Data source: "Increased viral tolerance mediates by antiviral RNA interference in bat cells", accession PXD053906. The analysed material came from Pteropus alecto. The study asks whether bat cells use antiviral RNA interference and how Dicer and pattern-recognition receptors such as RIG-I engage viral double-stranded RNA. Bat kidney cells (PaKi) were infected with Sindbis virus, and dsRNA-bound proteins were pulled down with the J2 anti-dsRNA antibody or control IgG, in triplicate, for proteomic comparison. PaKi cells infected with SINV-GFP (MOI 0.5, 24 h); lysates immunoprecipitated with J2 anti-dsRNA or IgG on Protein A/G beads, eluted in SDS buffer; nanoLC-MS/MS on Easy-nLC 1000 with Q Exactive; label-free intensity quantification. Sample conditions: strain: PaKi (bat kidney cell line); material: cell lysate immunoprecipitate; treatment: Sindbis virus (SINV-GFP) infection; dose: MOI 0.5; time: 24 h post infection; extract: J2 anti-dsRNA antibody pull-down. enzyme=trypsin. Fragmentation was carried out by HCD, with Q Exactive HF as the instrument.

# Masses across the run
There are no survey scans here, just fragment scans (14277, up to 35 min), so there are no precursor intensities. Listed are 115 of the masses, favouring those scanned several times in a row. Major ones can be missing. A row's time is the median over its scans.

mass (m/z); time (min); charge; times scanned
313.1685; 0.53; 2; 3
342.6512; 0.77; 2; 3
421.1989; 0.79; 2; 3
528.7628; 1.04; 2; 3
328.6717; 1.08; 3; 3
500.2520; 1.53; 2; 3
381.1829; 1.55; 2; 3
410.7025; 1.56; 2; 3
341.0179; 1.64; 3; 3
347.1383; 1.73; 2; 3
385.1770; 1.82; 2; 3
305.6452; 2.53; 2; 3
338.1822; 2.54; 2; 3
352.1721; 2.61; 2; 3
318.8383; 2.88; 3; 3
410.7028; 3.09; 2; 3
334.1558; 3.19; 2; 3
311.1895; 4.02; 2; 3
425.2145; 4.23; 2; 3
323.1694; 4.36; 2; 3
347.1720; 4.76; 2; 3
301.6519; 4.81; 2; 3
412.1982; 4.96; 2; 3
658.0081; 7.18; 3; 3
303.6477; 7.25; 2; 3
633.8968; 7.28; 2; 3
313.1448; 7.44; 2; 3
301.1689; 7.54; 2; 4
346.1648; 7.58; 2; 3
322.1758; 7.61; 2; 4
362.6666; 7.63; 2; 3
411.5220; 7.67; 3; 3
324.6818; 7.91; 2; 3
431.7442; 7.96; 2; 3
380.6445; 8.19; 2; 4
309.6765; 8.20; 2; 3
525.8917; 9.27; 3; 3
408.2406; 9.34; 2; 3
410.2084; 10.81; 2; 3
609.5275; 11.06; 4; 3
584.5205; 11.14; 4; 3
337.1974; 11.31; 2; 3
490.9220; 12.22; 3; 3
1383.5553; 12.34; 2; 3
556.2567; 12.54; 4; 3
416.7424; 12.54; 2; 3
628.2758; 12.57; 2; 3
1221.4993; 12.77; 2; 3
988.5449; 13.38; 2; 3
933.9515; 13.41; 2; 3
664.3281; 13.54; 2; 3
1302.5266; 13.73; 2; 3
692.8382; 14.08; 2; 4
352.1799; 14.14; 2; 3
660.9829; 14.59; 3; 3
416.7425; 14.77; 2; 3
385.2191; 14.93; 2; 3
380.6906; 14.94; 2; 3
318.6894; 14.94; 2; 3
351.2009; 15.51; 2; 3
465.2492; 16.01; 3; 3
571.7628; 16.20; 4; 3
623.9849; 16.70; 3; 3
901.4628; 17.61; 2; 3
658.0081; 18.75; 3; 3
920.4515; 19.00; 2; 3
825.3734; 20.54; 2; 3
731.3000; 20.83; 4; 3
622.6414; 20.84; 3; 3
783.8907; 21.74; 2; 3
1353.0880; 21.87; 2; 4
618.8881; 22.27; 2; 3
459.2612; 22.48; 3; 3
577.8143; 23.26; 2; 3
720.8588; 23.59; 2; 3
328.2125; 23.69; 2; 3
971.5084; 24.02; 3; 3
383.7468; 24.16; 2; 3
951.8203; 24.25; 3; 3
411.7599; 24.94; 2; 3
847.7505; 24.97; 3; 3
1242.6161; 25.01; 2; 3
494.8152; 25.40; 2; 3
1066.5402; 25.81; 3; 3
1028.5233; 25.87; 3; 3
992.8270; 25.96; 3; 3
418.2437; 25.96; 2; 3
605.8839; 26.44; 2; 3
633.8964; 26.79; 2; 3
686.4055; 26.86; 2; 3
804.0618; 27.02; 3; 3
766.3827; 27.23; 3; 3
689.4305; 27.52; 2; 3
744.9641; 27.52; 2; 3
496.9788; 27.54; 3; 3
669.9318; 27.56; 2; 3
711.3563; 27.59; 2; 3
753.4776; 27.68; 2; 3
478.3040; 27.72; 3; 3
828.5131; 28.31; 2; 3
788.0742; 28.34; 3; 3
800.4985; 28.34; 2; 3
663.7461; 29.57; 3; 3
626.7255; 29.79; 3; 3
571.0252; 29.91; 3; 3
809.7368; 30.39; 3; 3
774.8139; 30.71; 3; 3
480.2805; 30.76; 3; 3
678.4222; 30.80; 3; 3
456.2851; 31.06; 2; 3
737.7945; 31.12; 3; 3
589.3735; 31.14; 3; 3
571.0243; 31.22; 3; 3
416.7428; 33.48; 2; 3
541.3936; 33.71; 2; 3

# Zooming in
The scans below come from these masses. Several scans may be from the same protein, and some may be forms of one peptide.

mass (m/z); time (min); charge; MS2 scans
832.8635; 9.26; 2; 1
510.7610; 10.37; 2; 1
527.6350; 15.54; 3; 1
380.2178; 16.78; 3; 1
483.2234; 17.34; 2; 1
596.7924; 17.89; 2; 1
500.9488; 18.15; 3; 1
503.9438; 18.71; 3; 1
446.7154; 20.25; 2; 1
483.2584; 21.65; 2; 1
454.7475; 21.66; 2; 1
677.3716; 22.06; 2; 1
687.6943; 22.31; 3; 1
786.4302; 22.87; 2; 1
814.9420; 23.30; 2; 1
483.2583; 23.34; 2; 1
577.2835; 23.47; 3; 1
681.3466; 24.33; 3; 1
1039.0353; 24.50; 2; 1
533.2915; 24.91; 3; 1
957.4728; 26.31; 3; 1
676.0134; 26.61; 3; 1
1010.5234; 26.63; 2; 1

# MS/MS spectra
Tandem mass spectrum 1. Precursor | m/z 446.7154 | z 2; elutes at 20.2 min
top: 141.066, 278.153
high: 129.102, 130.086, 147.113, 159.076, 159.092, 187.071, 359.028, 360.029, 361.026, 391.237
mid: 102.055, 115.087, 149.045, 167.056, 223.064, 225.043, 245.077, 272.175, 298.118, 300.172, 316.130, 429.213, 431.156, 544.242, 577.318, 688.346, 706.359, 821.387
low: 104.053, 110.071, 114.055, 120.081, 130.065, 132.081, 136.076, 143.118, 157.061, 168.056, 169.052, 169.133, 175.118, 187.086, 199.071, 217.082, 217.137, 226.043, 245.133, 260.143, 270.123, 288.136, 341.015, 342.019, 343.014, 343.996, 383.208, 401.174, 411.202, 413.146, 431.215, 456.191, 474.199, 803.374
Match: ADEWLMK, probability 99%
Peak identities: 147.11 is y1, 278.15 is y2, 391.24 is y3, 577.32 is y4, 706.36 is y5, 821.39 is y6, 187.07 is b2, 129.10 is y1-H2O, 130.09 is y1-NH3, 260.14 is y2-H2O, 688.35 is y5-H2O, 803.37 is y6-H2O, 159.08 is a2, 217.08 is int(DE-CO), 217.14 is int(LM-CO), 245.08 is int(DE), 245.13 is int(LM), 272.18 is int(WL-CO), 288.14 is int(EW-CO), 298.12 is int(EW-H2O), 300.17 is int(WL), 316.13 is int(EW), 411.20 is int(EWL-H2O), 413.15 is int(DEW-H2O), 429.21 is int(EWL), 431.16 is int(DEW), 431.22 is int(WLM), 544.24 is int(DEWL), 102.06 is imm E, 104.05 is imm M, 159.09 is imm W

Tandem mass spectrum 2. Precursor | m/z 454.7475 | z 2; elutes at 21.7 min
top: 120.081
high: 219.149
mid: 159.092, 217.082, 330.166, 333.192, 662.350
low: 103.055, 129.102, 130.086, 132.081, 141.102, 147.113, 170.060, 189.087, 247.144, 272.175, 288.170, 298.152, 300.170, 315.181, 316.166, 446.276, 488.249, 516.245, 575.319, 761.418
Match: FVSELWK, probability 99%
Peak identities: 147.11 is y1, 333.19 is y2, 446.28 is y3, 575.32 is y4, 662.35 is y5, 761.42 is y6, 247.14 is b2, 129.10 is y1-H2O, 130.09 is y1-NH3, 315.18 is y2-H2O, 316.17 is b3-H2O, 219.15 is a2, 189.09 is int(SE-CO), 217.08 is int(SE), 272.18 is int(LW-CO), 300.17 is int(LW), 330.17 is int(SEL), 516.25 is int(SELW), 120.08 is imm F, 159.09 is imm W

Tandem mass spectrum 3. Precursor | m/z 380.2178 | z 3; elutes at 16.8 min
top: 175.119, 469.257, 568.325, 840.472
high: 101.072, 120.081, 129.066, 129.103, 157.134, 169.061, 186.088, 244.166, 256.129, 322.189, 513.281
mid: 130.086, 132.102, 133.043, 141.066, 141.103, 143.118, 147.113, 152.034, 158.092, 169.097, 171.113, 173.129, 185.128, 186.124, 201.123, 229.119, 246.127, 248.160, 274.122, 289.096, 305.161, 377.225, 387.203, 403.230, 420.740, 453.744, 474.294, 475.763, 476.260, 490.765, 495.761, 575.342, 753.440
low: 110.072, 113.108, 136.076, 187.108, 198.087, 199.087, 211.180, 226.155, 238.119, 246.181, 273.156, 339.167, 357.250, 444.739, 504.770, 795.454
Match: IGQSK[Carbamidomethyl]VFFR, probability 90%
Peak identities: 175.12 is y1, 322.19 is y2, 469.26 is y3, 568.33 is y4, 753.44 is y5, 377.23 is y5++, 840.47 is y6, 420.74 is y6++, 513.28 is y8++, 171.11 is b2, 158.09 is y1-NH3, 305.16 is y2-NH3, 475.76 is y7-H2O++, 476.26 is y7-NH3++, 504.77 is y8-NH3++, 143.12 is a2, 186.09 is int(GQ), 273.16 is int(SK[Carbamidomethyl]), 101.07 is imm Q, 120.08 is imm F

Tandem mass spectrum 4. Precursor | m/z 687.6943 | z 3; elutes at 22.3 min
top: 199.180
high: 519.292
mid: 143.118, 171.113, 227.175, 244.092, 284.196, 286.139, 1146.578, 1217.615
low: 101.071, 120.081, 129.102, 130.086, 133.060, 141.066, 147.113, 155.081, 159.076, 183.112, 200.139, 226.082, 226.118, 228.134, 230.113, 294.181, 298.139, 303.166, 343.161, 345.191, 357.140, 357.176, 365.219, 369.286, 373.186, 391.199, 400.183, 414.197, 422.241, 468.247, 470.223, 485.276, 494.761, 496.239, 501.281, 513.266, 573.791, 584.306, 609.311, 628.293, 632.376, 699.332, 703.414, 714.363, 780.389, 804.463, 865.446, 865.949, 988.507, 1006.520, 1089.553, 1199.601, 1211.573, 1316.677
Match: [Carbamidomethyl]-IIGLDQVAGMSDTALPGAFK, probability 40%; else IIGLDQVAGM[Carbamidomethyl]SDTALPGAFK, probability 15%; else IIGLD[Carbamidomethyl]QVAGMSDTALPGAFK, probability 10%
The fragments leave the site open.
Peak identities, assuming the first: 147.11 is y1, 294.18 is y2, 365.22 is y3, 183.11 is y3++, 422.24 is y4, 519.29 is y5, 632.38 is y6, 703.41 is y7, 804.46 is y8, 1006.52 is y10, 171.11 is b1, 284.20 is b2, 129.10 is y1-H2O, 130.09 is y1-NH3, 988.51 is y10-H2O, 494.76 is y10-H2O++, 143.12 is a1, 226.12 is int(PGA), 228.13 is int(VAG), 286.14 is int(GLD), 343.16 is int(DQV), 357.18 is int(LDQ), 373.19 is int(PGAF), 414.20 is int(GLDQ), 101.07 is imm Q, 120.08 is imm F

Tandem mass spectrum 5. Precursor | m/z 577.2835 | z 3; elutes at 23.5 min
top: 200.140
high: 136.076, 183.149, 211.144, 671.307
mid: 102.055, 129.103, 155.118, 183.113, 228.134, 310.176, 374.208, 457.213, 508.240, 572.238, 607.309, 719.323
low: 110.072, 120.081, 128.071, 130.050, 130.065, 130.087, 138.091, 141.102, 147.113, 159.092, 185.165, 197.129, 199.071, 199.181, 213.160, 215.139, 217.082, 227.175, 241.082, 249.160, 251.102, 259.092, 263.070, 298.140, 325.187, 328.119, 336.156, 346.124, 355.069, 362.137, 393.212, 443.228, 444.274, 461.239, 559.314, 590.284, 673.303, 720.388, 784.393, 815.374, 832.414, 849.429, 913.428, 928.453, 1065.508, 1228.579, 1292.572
Match: NLPIYSEEIVDM[Oxidation]YK, probability 99%
Peak identities: 147.11 is y1, 310.18 is y2, 457.21 is y3, 572.24 is y4, 671.31 is y5, 336.16 is y5++, 784.39 is y6, 913.43 is y7, 1292.57 is y10, 228.13 is b2, 325.19 is b3, 129.10 is y1-H2O, 130.09 is y1-NH3, 393.21 is y3-CH4SO, 508.24 is y4-CH4SO, 607.31 is y5-CH4SO, 720.39 is y6-CH4SO, 1065.51 is y9-CH4SO, 1228.58 is y10-CH4SO, 200.14 is a2, 346.12 is int(SEE), 362.14 is int(VDM[Oxidation]), 374.21 is int(PIY), 461.24 is int(PIYS), 590.28 is int(PIYSE), 719.32 is int(PIYSEE), 102.06 is imm E, 136.08 is imm Y

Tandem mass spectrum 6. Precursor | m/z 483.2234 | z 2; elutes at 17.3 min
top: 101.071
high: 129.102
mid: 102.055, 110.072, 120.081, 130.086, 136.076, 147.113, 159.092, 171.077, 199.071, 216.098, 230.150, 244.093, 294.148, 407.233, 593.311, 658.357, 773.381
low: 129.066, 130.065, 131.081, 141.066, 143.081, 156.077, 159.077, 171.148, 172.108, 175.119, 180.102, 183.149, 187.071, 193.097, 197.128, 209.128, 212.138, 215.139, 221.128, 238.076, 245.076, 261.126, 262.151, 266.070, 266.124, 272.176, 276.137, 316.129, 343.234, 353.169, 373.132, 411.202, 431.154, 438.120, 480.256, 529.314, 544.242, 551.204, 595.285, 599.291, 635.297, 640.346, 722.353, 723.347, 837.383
Match: [Carbamidomethyl]-ADEWLM[Oxidation]K, probability 85%
Peak identities: 147.11 is y1, 294.15 is y2, 407.23 is y3, 593.31 is y4, 722.35 is y5, 837.38 is y6, 129.07 is b1, 244.09 is b2, 373.13 is b3, 129.10 is y1-H2O, 130.09 is y1-NH3, 230.15 is y2-CH4SO, 276.14 is y2-H2O, 343.23 is y3-CH4SO, 529.31 is y4-CH4SO, 658.36 is y5-CH4SO, 353.17 is y5-NH3++, 773.38 is y6-CH4SO, 101.07 is a1, 216.10 is a2, 245.08 is int(DE), 261.13 is int(LM[Oxidation]), 316.13 is int(EW), 431.15 is int(DEW), 544.24 is int(DEWL), 102.06 is imm E, 159.09 is imm W

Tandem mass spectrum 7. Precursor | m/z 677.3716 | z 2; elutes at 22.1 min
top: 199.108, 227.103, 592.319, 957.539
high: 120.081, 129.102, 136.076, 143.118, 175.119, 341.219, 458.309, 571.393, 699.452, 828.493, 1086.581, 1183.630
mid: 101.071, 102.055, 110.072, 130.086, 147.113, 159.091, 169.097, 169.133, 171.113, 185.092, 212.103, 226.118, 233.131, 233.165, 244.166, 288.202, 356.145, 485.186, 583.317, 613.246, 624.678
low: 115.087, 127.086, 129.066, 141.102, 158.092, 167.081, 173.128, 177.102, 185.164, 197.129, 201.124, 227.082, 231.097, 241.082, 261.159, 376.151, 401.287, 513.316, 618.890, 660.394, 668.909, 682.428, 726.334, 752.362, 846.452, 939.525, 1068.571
Match: GIPEEEQIGLLR, probability 99%
Peak identities: 175.12 is y1, 288.20 is y2, 401.29 is y3, 458.31 is y4, 571.39 is y5, 699.45 is y6, 828.49 is y7, 957.54 is y8, 1086.58 is y9, 1183.63 is y10, 592.32 is y10++, 171.11 is b2, 158.09 is y1-NH3, 682.43 is y6-NH3, 939.53 is y8-H2O, 1068.57 is y9-H2O, 583.32 is y10-H2O++, 143.12 is a2, 199.11 is int(PE-CO), 227.10 is int(PE), 356.15 is int(PEE), 485.19 is int(PEEE), 613.25 is int(PEEEQ), 726.33 is int(PEEEQI), 101.07 is imm Q, 102.06 is imm E

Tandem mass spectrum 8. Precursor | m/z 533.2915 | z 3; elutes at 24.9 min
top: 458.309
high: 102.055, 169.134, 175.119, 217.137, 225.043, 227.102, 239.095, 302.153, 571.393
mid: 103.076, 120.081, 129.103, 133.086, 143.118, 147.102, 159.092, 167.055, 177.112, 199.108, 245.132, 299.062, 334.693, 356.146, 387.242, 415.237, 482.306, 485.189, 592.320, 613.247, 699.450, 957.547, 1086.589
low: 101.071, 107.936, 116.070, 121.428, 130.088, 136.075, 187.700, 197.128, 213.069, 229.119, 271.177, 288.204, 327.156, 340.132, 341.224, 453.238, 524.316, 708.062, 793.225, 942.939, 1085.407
Against scan 7, this peptide measures about 244.12 Da heavier. Shared peaks include that scan's y1, y2, y4, y5, y6, y9 and y10++. Moved by the same mass: scan 7's b2 to 415.24 (b4 here).
Match: IMGIPEEEQIGLLR, probability 99%
Peak identities: 175.12 is y1, 288.20 is y2, 458.31 is y4, 571.39 is y5, 699.45 is y6, 1086.59 is y9, 592.32 is y10++, 245.13 is b2, 302.15 is b3, 415.24 is b4, 271.18 is y2-NH3, 217.14 is a2, 387.24 is a4, 356.15 is int(PEE), 485.19 is int(PEEE), 613.25 is int(PEEEQ), 101.07 is imm Q, 102.06 is imm E

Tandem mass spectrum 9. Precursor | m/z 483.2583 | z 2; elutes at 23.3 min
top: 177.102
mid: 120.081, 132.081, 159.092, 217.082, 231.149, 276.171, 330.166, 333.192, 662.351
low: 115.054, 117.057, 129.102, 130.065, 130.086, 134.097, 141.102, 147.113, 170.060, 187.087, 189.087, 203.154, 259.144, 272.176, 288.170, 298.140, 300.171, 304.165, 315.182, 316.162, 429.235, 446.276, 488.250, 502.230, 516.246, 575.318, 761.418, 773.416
Against scan 2, the neutral mass is about 57.02 Da heavier. The peaks in common include that scan's y1, y2, y3, y4, y5 and y6. Shifted by that mass: scan 2's b2 to 304.17.
Match: [Carbamidomethyl]-FVSELWK, probability 90%
Peak identities: 147.11 is y1, 333.19 is y2, 446.28 is y3, 575.32 is y4, 662.35 is y5, 761.42 is y6, 304.17 is b2, 129.10 is y1-H2O, 130.09 is y1-NH3, 315.18 is y2-H2O, 316.16 is y2-NH3, 502.23 is b4-H2O, 177.10 is a1, 276.17 is a2, 189.09 is int(SE-CO), 217.08 is int(SE), 272.18 is int(LW-CO), 300.17 is int(LW), 330.17 is int(SEL), 429.24 is int(VSEL), 516.25 is int(SELW), 120.08 is imm F, 159.09 is imm W

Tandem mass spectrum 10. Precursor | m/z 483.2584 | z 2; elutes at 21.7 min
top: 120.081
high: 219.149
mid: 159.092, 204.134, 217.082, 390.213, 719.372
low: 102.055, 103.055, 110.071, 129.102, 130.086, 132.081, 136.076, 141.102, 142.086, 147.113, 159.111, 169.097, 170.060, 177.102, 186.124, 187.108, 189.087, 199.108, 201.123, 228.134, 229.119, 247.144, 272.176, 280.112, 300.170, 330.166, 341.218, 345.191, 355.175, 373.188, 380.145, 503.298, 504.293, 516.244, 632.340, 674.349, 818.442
Match: unidentified

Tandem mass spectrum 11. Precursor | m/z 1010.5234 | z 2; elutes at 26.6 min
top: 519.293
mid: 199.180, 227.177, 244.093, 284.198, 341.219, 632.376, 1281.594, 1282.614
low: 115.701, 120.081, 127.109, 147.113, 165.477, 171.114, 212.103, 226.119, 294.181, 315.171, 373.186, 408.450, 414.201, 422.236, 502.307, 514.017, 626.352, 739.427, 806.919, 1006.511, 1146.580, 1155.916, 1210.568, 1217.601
Match: IIGLDQVAGM[Oxidation]SDTALPGAFK, probability 99%
Peak identities: 147.11 is y1, 294.18 is y2, 422.24 is y4, 519.29 is y5, 632.38 is y6, 1006.51 is y10, 1210.57 is y12, 1281.59 is y13, 227.18 is b2, 284.20 is b3, 739.43 is b7, 1146.58 is y12-CH4SO, 199.18 is a2, 171.11 is int(IG), 226.12 is int(PGA), 244.09 is int(DQ), 373.19 is int(PGAF), 120.08 is imm F

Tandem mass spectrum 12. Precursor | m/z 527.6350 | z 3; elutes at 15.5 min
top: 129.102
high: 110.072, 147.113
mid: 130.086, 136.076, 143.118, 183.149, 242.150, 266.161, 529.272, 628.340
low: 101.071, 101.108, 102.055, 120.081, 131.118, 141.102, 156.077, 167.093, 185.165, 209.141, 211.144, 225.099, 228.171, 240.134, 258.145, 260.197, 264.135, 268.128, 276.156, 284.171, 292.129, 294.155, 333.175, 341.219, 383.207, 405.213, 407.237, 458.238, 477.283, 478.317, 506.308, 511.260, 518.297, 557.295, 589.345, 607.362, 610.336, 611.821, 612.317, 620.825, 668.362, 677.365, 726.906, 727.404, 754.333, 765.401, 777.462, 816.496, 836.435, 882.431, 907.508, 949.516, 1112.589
Match: KVIQYLAHVASSHK, probability 99%
Peak identities: 147.11 is y1, 284.17 is y2, 458.24 is y4, 529.27 is y5, 628.34 is y6, 765.40 is y7, 383.21 is y7++, 836.44 is y8, 949.52 is y9, 1112.59 is y10, 620.83 is y11++, 677.37 is y12++, 726.91 is y13++, 228.17 is b2, 816.50 is b7, 477.28 is b8++, 129.10 is y1-H2O, 130.09 is y1-NH3, 266.16 is y2-H2O, 511.26 is y5-H2O, 610.34 is y6-H2O, 611.82 is y11-H2O++, 612.32 is y11-NH3++, 668.36 is y12-H2O++, 211.14 is b2-NH3, 518.30 is b9-NH3++, 101.11 is a1, 225.10 is int(SH), 240.13 is int(VAS-H2O), 242.15 is int(IQ), 258.15 is int(VAS), 264.14 is int(QY-CO), 292.13 is int(QY), 341.22 is int(VIQ), 405.21 is int(IQY), 101.07 is imm Q, 110.07 is imm H, 136.08 is imm Y, 727.40 is y13++ 13C

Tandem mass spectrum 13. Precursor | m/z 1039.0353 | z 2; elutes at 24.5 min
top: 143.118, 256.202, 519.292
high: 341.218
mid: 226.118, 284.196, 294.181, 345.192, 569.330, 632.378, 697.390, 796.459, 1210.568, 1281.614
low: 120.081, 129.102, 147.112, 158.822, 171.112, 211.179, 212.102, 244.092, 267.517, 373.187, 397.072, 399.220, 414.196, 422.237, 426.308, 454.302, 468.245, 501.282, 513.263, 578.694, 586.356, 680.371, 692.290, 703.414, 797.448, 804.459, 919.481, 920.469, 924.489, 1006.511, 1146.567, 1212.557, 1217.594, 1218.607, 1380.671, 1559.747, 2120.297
Relative to scan 11, the neutral mass is about 57.02 Da heavier. Shared peaks include scan 11's y1, y2, y4, y5, y6, y10, y12 and y13. Shifted by that mass: scan 11's b2 to 284.20, b3 to 341.22, b7 to 796.46.
Match: [Carbamidomethyl]-IIGLDQVAGM[Oxidation]SDTALPGAFK, probability 90%
Peak identities: 147.11 is y1, 294.18 is y2, 422.24 is y4, 519.29 is y5, 632.38 is y6, 703.41 is y7, 804.46 is y8, 919.48 is y9, 1006.51 is y10, 1210.57 is y12, 1281.61 is y13, 1380.67 is y14, 171.11 is b1, 284.20 is b2, 341.22 is b3, 454.30 is b4, 569.33 is b5, 697.39 is b6, 796.46 is b7, 129.10 is y1-H2O, 680.37 is b6-NH3, 143.12 is a1, 256.20 is a2, 426.31 is a4, 226.12 is int(PGA), 244.09 is int(DQ), 373.19 is int(PGAF), 399.22 is int(IGLD), 414.20 is int(GLDQ), 120.08 is imm F

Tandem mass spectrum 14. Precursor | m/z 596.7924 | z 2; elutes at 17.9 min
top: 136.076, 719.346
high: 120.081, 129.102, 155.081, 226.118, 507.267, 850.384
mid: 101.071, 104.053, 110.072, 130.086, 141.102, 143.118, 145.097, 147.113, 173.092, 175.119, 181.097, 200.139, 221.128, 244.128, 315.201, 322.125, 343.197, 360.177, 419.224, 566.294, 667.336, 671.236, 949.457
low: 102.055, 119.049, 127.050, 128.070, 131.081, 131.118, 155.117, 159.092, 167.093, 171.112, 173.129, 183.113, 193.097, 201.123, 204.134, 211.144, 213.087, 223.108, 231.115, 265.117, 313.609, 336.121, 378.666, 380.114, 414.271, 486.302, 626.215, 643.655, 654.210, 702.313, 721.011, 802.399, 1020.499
Match: ATAVMPDGQFR, probability 99%
Peak identities: 175.12 is y1, 507.27 is y4, 719.35 is y6, 360.18 is y6++, 850.38 is y7, 949.46 is y8, 1020.50 is y9, 173.09 is b2, 244.13 is b3, 343.20 is b4, 702.31 is y6-NH3, 155.08 is b2-H2O, 226.12 is b3-H2O, 145.10 is a2, 315.20 is a4, 143.12 is int(AV-CO), 171.11 is int(AV), 213.09 is int(PD), 231.12 is int(VM), 101.07 is imm Q, 104.05 is imm M, 120.08 is imm F

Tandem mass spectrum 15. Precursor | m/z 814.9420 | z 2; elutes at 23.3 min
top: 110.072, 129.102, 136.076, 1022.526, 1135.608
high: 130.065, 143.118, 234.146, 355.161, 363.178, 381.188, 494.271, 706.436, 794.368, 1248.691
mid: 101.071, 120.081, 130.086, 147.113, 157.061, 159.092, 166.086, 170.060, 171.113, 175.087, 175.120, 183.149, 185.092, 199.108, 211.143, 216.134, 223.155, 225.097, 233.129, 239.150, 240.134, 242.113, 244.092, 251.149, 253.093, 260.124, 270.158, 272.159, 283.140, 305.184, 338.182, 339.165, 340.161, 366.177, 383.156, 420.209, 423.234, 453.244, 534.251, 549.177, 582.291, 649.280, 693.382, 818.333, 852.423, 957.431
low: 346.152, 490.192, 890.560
Match: [Carbamidomethyl]-VSHLLGINVTDFTR, probability 50%; else VSH[Carbamidomethyl]LLGINVTDFTR, probability 10%
The fragments leave the site open.
Peak identities, assuming the first: 175.12 is y1, 423.23 is y3, 852.42 is y7, 1022.53 is y9, 1135.61 is y10, 1248.69 is y11, 693.38 is y12++, 381.19 is b3, 494.27 is b4, 363.18 is b3-H2O, 129.10 is a1, 216.13 is a2, 143.12 is int(LG-CO), 171.11 is int(LG), 223.16 is int(HL-CO), 225.10 is int(SH), 251.15 is int(HL), 338.18 is int(SHL), 110.07 is imm H, 120.08 is imm F

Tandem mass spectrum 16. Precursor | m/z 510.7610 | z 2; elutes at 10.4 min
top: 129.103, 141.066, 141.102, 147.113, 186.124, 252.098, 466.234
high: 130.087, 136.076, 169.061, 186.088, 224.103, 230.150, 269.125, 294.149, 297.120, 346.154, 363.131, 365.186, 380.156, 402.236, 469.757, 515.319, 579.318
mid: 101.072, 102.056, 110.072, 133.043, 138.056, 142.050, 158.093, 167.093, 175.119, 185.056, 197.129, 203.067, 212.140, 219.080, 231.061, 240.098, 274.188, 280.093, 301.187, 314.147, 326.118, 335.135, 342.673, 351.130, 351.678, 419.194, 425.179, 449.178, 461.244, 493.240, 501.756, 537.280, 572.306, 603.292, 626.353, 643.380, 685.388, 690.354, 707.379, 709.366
Match: [Carbamidomethyl]-QQQLTAM[Oxidation]K, probability 75%
Peak identities: 147.11 is y1, 294.15 is y2, 365.19 is y3, 466.23 is y4, 579.32 is y5, 707.38 is y6, 186.09 is b1, 314.15 is b2, 129.10 is y1-H2O, 130.09 is y1-NH3, 230.15 is y2-CH4SO, 301.19 is y3-CH4SO, 402.24 is y4-CH4SO, 515.32 is y5-CH4SO, 643.38 is y6-CH4SO, 690.35 is y6-NH3, 297.12 is b2-NH3, 425.18 is b3-NH3, 537.28 is b4-H2O, 709.37 is b6-H2O, 158.09 is a1, 501.76 is prec-H2O++, 101.07 is imm Q

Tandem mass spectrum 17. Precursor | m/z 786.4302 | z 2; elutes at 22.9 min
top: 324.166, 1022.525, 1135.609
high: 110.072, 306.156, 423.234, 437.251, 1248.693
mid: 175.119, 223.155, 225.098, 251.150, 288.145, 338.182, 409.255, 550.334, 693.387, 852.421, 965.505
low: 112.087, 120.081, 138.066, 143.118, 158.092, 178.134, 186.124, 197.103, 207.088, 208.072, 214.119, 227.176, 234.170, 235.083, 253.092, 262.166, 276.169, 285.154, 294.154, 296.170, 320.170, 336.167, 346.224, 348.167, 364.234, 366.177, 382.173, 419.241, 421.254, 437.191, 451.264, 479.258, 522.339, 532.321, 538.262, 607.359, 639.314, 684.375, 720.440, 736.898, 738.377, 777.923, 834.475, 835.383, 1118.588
Match: VSHLLGINVTDFTR, probability 99%
Peak identities: 175.12 is y1, 276.17 is y2, 423.23 is y3, 538.26 is y4, 639.31 is y5, 738.38 is y6, 852.42 is y7, 965.51 is y8, 1022.53 is y9, 1135.61 is y10, 1248.69 is y11, 693.39 is y12++, 736.90 is y13++, 324.17 is b3, 437.25 is b4, 550.33 is b5, 607.36 is b6, 720.44 is b7, 834.48 is b8, 158.09 is y1-NH3, 1118.59 is y10-NH3, 684.38 is y12-H2O++, 306.16 is b3-H2O, 419.24 is b4-H2O, 532.32 is b5-H2O, 296.17 is a3, 409.26 is a4, 522.34 is a5, 777.92 is prec-NH3++, 186.12 is int(NV-CO), 197.10 is int(SH-CO), 207.09 is int(SH-H2O), 214.12 is int(NV), 223.16 is int(HL-CO), 225.10 is int(SH), 227.18 is int(LL), 251.15 is int(HL), 285.15 is int(GIN), 320.17 is int(SHL-H2O), 338.18 is int(SHL), 364.23 is int(HLL), 421.25 is int(HLLG), 451.26 is int(SHLL), 110.07 is imm H, 112.09 is imm R-NH3, 120.08 is imm F

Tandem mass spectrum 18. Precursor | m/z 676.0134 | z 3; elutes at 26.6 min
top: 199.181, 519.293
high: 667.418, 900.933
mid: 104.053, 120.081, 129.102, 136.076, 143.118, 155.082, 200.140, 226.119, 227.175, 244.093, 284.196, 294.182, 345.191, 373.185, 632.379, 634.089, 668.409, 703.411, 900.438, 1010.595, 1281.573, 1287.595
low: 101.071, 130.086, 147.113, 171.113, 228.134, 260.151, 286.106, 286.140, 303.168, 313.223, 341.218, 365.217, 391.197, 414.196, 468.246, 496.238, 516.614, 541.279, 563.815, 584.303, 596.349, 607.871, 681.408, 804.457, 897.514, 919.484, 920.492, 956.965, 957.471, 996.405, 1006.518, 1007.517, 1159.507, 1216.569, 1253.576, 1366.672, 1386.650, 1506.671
Match: unknown

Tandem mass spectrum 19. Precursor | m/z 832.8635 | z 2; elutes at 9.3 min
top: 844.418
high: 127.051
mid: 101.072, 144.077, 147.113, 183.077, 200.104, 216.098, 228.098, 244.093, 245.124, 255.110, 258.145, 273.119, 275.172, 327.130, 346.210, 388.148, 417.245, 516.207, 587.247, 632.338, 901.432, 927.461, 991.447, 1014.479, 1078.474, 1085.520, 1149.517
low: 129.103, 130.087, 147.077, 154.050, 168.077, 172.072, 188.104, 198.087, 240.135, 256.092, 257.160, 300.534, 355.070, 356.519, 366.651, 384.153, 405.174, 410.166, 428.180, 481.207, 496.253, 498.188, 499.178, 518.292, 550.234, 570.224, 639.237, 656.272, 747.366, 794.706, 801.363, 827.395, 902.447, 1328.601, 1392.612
Match: [Carbamidomethyl]-NTDQASM[Oxidation]PDNTAAQK, probability 85%
Peak identities: 147.11 is y1, 275.17 is y2, 346.21 is y3, 417.25 is y4, 518.29 is y5, 632.34 is y6, 747.37 is y7, 844.42 is y8, 991.45 is y9, 1078.47 is y10, 1149.52 is y11, 1392.61 is y13, 172.07 is b1, 273.12 is b2, 388.15 is b3, 516.21 is b4, 587.25 is b5, 129.10 is y1-H2O, 130.09 is y1-NH3, 257.16 is y2-H2O, 258.15 is y2-NH3, 827.40 is y8-NH3, 927.46 is y9-CH4SO, 1085.52 is y11-CH4SO, 255.11 is b2-H2O, 256.09 is b2-NH3, 499.18 is b4-NH3, 570.22 is b5-NH3, 656.27 is b6-H2O, 144.08 is a1, 245.12 is a2, 188.10 is int(NT-CO), 198.09 is int(NT-H2O), 200.10 is int(QA), 216.10 is int(NT), 244.09 is int(DQ), 327.13 is int(PDN), 428.18 is int(PDNT), 101.07 is imm Q

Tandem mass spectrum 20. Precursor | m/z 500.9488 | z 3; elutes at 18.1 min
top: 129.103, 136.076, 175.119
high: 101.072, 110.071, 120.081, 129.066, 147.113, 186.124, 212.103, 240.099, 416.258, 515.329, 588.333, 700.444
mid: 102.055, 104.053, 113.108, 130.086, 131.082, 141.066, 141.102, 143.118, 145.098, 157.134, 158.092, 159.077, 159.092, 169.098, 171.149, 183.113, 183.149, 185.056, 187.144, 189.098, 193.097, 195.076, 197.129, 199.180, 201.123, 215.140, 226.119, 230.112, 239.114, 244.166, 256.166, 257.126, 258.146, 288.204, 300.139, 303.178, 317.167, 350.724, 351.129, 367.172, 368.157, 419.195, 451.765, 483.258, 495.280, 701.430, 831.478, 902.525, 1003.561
Match: QQQLTAMK[Carbamidomethyl]VLQR, probability 45%; else QQQLTAMK[Carbamidomethyl]VIQR, probability 45%
Leucine and isoleucine cannot be told apart here.
Peak identities, assuming the first: 175.12 is y1, 303.18 is y2, 416.26 is y3, 515.33 is y4, 700.44 is y5, 350.72 is y5++, 831.48 is y6, 902.53 is y7, 451.77 is y7++, 1003.56 is y8, 257.13 is b2, 158.09 is y1-NH3, 239.11 is b2-H2O, 240.10 is b2-NH3, 367.17 is b3-H2O, 368.16 is b3-NH3, 101.07 is a1, 495.28 is prec-NH3+++, 104.05 is imm M

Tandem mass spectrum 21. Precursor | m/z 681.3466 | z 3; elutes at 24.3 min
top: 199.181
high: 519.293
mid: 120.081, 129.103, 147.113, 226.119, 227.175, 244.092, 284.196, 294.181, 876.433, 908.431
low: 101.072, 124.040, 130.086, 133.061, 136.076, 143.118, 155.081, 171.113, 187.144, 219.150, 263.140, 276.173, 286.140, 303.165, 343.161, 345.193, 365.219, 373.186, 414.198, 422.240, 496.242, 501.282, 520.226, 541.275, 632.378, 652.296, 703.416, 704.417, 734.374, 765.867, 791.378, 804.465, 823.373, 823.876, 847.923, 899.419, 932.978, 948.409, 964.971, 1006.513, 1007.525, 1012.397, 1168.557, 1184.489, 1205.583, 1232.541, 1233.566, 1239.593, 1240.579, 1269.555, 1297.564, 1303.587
Against scan 11, the neutral mass is about 21.99 Da heavier. Shared peaks include scan 11's b2, b3, y1, y2, y4, y5 and y6. Shifted by that mass: that scan's y13 to 1303.59.
Match: IIGLDQVAGM[Oxidation]SDTALPGAFK with a sodium ion in place of a proton (+21.982 Da) (unlocalised), probability 90%
Peak identities: 147.11 is y1, 294.18 is y2, 365.22 is y3, 422.24 is y4, 519.29 is y5, 632.38 is y6, 703.42 is y7, 804.47 is y8, 1303.59 is y13, 652.30 is y13++, 765.87 is y15++, 823.37 is y16++, 908.43 is y18++, 964.97 is y19++, 227.18 is b2, 284.20 is b3, 129.10 is y1-H2O, 130.09 is y1-NH3, 276.17 is y2-H2O, 1168.56 is y12-CH4SO, 1239.59 is y13-CH4SO, 791.38 is y16-CH4SO++, 876.43 is y18-CH4SO++, 899.42 is y18-H2O++, 932.98 is y19-CH4SO++, 199.18 is a2, 143.12 is int(IG-CO), 155.08 is int(PG), 171.11 is int(IG), 226.12 is int(PGA), 244.09 is int(DQ), 286.14 is int(GLD), 343.16 is int(DQV), 373.19 is int(PGAF), 414.20 is int(GLDQ), 101.07 is imm Q, 120.08 is imm F, 823.88 is y16++ 13C

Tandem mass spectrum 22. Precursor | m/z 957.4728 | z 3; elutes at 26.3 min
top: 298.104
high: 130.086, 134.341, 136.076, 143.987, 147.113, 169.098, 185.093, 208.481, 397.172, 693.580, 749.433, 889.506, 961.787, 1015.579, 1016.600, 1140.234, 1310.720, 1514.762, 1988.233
Match: no confident match

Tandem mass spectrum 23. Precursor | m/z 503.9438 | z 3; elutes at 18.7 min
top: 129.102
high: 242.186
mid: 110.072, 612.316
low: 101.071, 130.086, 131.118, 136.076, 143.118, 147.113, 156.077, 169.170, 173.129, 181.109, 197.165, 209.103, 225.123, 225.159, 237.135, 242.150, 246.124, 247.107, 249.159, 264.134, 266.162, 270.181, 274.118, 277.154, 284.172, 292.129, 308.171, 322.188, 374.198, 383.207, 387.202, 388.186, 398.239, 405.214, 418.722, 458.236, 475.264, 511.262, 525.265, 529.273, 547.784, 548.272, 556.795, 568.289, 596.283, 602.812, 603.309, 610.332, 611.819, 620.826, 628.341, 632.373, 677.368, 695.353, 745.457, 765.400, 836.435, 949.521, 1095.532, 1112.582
Against scan 12, this peptide measures about 71.07 Da lighter. The peaks in common include scan 12's y6, y7, y7++, y8, y9, y10, y11++ and y12++.
Match: [Carbamidomethyl]-VIQYLAHVASSHK, probability 85%
Peak identities: 147.11 is y1, 284.17 is y2, 458.24 is y4, 529.27 is y5, 628.34 is y6, 765.40 is y7, 383.21 is y7++, 836.44 is y8, 418.72 is y8++, 949.52 is y9, 475.26 is y9++, 1112.58 is y10, 556.80 is y10++, 620.83 is y11++, 677.37 is y12++, 270.18 is b2, 398.24 is b3, 130.09 is y1-NH3, 266.16 is y2-H2O, 511.26 is y5-H2O, 610.33 is y6-H2O, 374.20 is y7-H2O++, 611.82 is y11-H2O++, 612.32 is y11-NH3++, 129.10 is a1, 242.19 is a2, 181.11 is int(AH-CO), 209.10 is int(AH), 237.14 is int(HV), 242.15 is int(IQ), 249.16 is int(YL-CO), 264.13 is int(QY-CO), 277.15 is int(YL), 292.13 is int(QY), 308.17 is int(AHV), 322.19 is int(LAH), 405.21 is int(IQY), 101.07 is imm Q, 110.07 is imm H, 136.08 is imm Y

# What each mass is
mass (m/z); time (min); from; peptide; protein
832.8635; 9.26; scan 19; [Carbamidomethyl]-NTDQASM[Oxidation]PDNTAAQK; Myosin-9 (L5KG11)
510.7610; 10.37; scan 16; [Carbamidomethyl]-QQQLTAM[Oxidation]K (uncertain); Myosin-9 (L5KG11), if the peptide is right
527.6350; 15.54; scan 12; KVIQYLAHVASSHK; Myosin-9 (L5KG11)
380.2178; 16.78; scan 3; IGQSK[Carbamidomethyl]VFFR; Myosin-9 (L5KG11)
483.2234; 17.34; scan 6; [Carbamidomethyl]-ADEWLM[Oxidation]K; Myosin-9 (L5KG11)
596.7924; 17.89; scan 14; ATAVMPDGQFR; Peroxiredoxin-1 (L5K6I5)
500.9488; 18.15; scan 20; QQQLTAMK[Carbamidomethyl]VLQR (I or L uncertain); Myosin-9 (L5KG11)
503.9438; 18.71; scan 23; [Carbamidomethyl]-VIQYLAHVASSHK; Myosin-9 (L5KG11)
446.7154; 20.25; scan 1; ADEWLMK; Myosin-9 (L5KG11)
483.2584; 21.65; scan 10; unassigned; -
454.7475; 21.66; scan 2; FVSELWK; Myosin-9 (L5KG11)
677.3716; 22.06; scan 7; GIPEEEQIGLLR; Myosin-9 (L5KG11)
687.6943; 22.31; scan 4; [Carbamidomethyl]-IIGLDQVAGMSDTALPGAFK (only a guess); Myosin-9 (L5KG11), if the peptide is right
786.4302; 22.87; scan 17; VSHLLGINVTDFTR; Myosin-9 (L5KG11)
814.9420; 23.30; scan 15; [Carbamidomethyl]-VSHLLGINVTDFTR (uncertain); Myosin-9 (L5KG11), if the peptide is right
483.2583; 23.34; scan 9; [Carbamidomethyl]-FVSELWK; Myosin-9 (L5KG11)
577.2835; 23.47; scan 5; NLPIYSEEIVDM[Oxidation]YK; Myosin-9 (L5KG11)
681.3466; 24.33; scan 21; IIGLDQVAGM[Oxidation]SDTALPGAFK, carrying a sodium ion in place of a proton (+21.982 Da) at an undetermined site; Myosin-9 (L5KG11)
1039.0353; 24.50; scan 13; [Carbamidomethyl]-IIGLDQVAGM[Oxidation]SDTALPGAFK; Myosin-9 (L5KG11)
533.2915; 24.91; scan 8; IMGIPEEEQIGLLR; Myosin-9 (L5KG11)
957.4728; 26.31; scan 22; unassigned; -
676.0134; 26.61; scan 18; unassigned; -
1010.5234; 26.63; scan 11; IIGLDQVAGM[Oxidation]SDTALPGAFK; Myosin-9 (L5KG11)

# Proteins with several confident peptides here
- Scans 1, 2, 3, 5, 6, 7, 8, 9, 11, 12, 13, 17, 19, 20, 21 and 23: 12 peptides of Myosin-9 (PAL_GLEAN10015410, L5KG11). These scans cover residues 126-139, 186-199, 328-341, 359-387, 581-587, 607-613, 639-658, 777-785 and 824-835 of its 1981 residues. Scans 4, 15 and 16 may belong here too.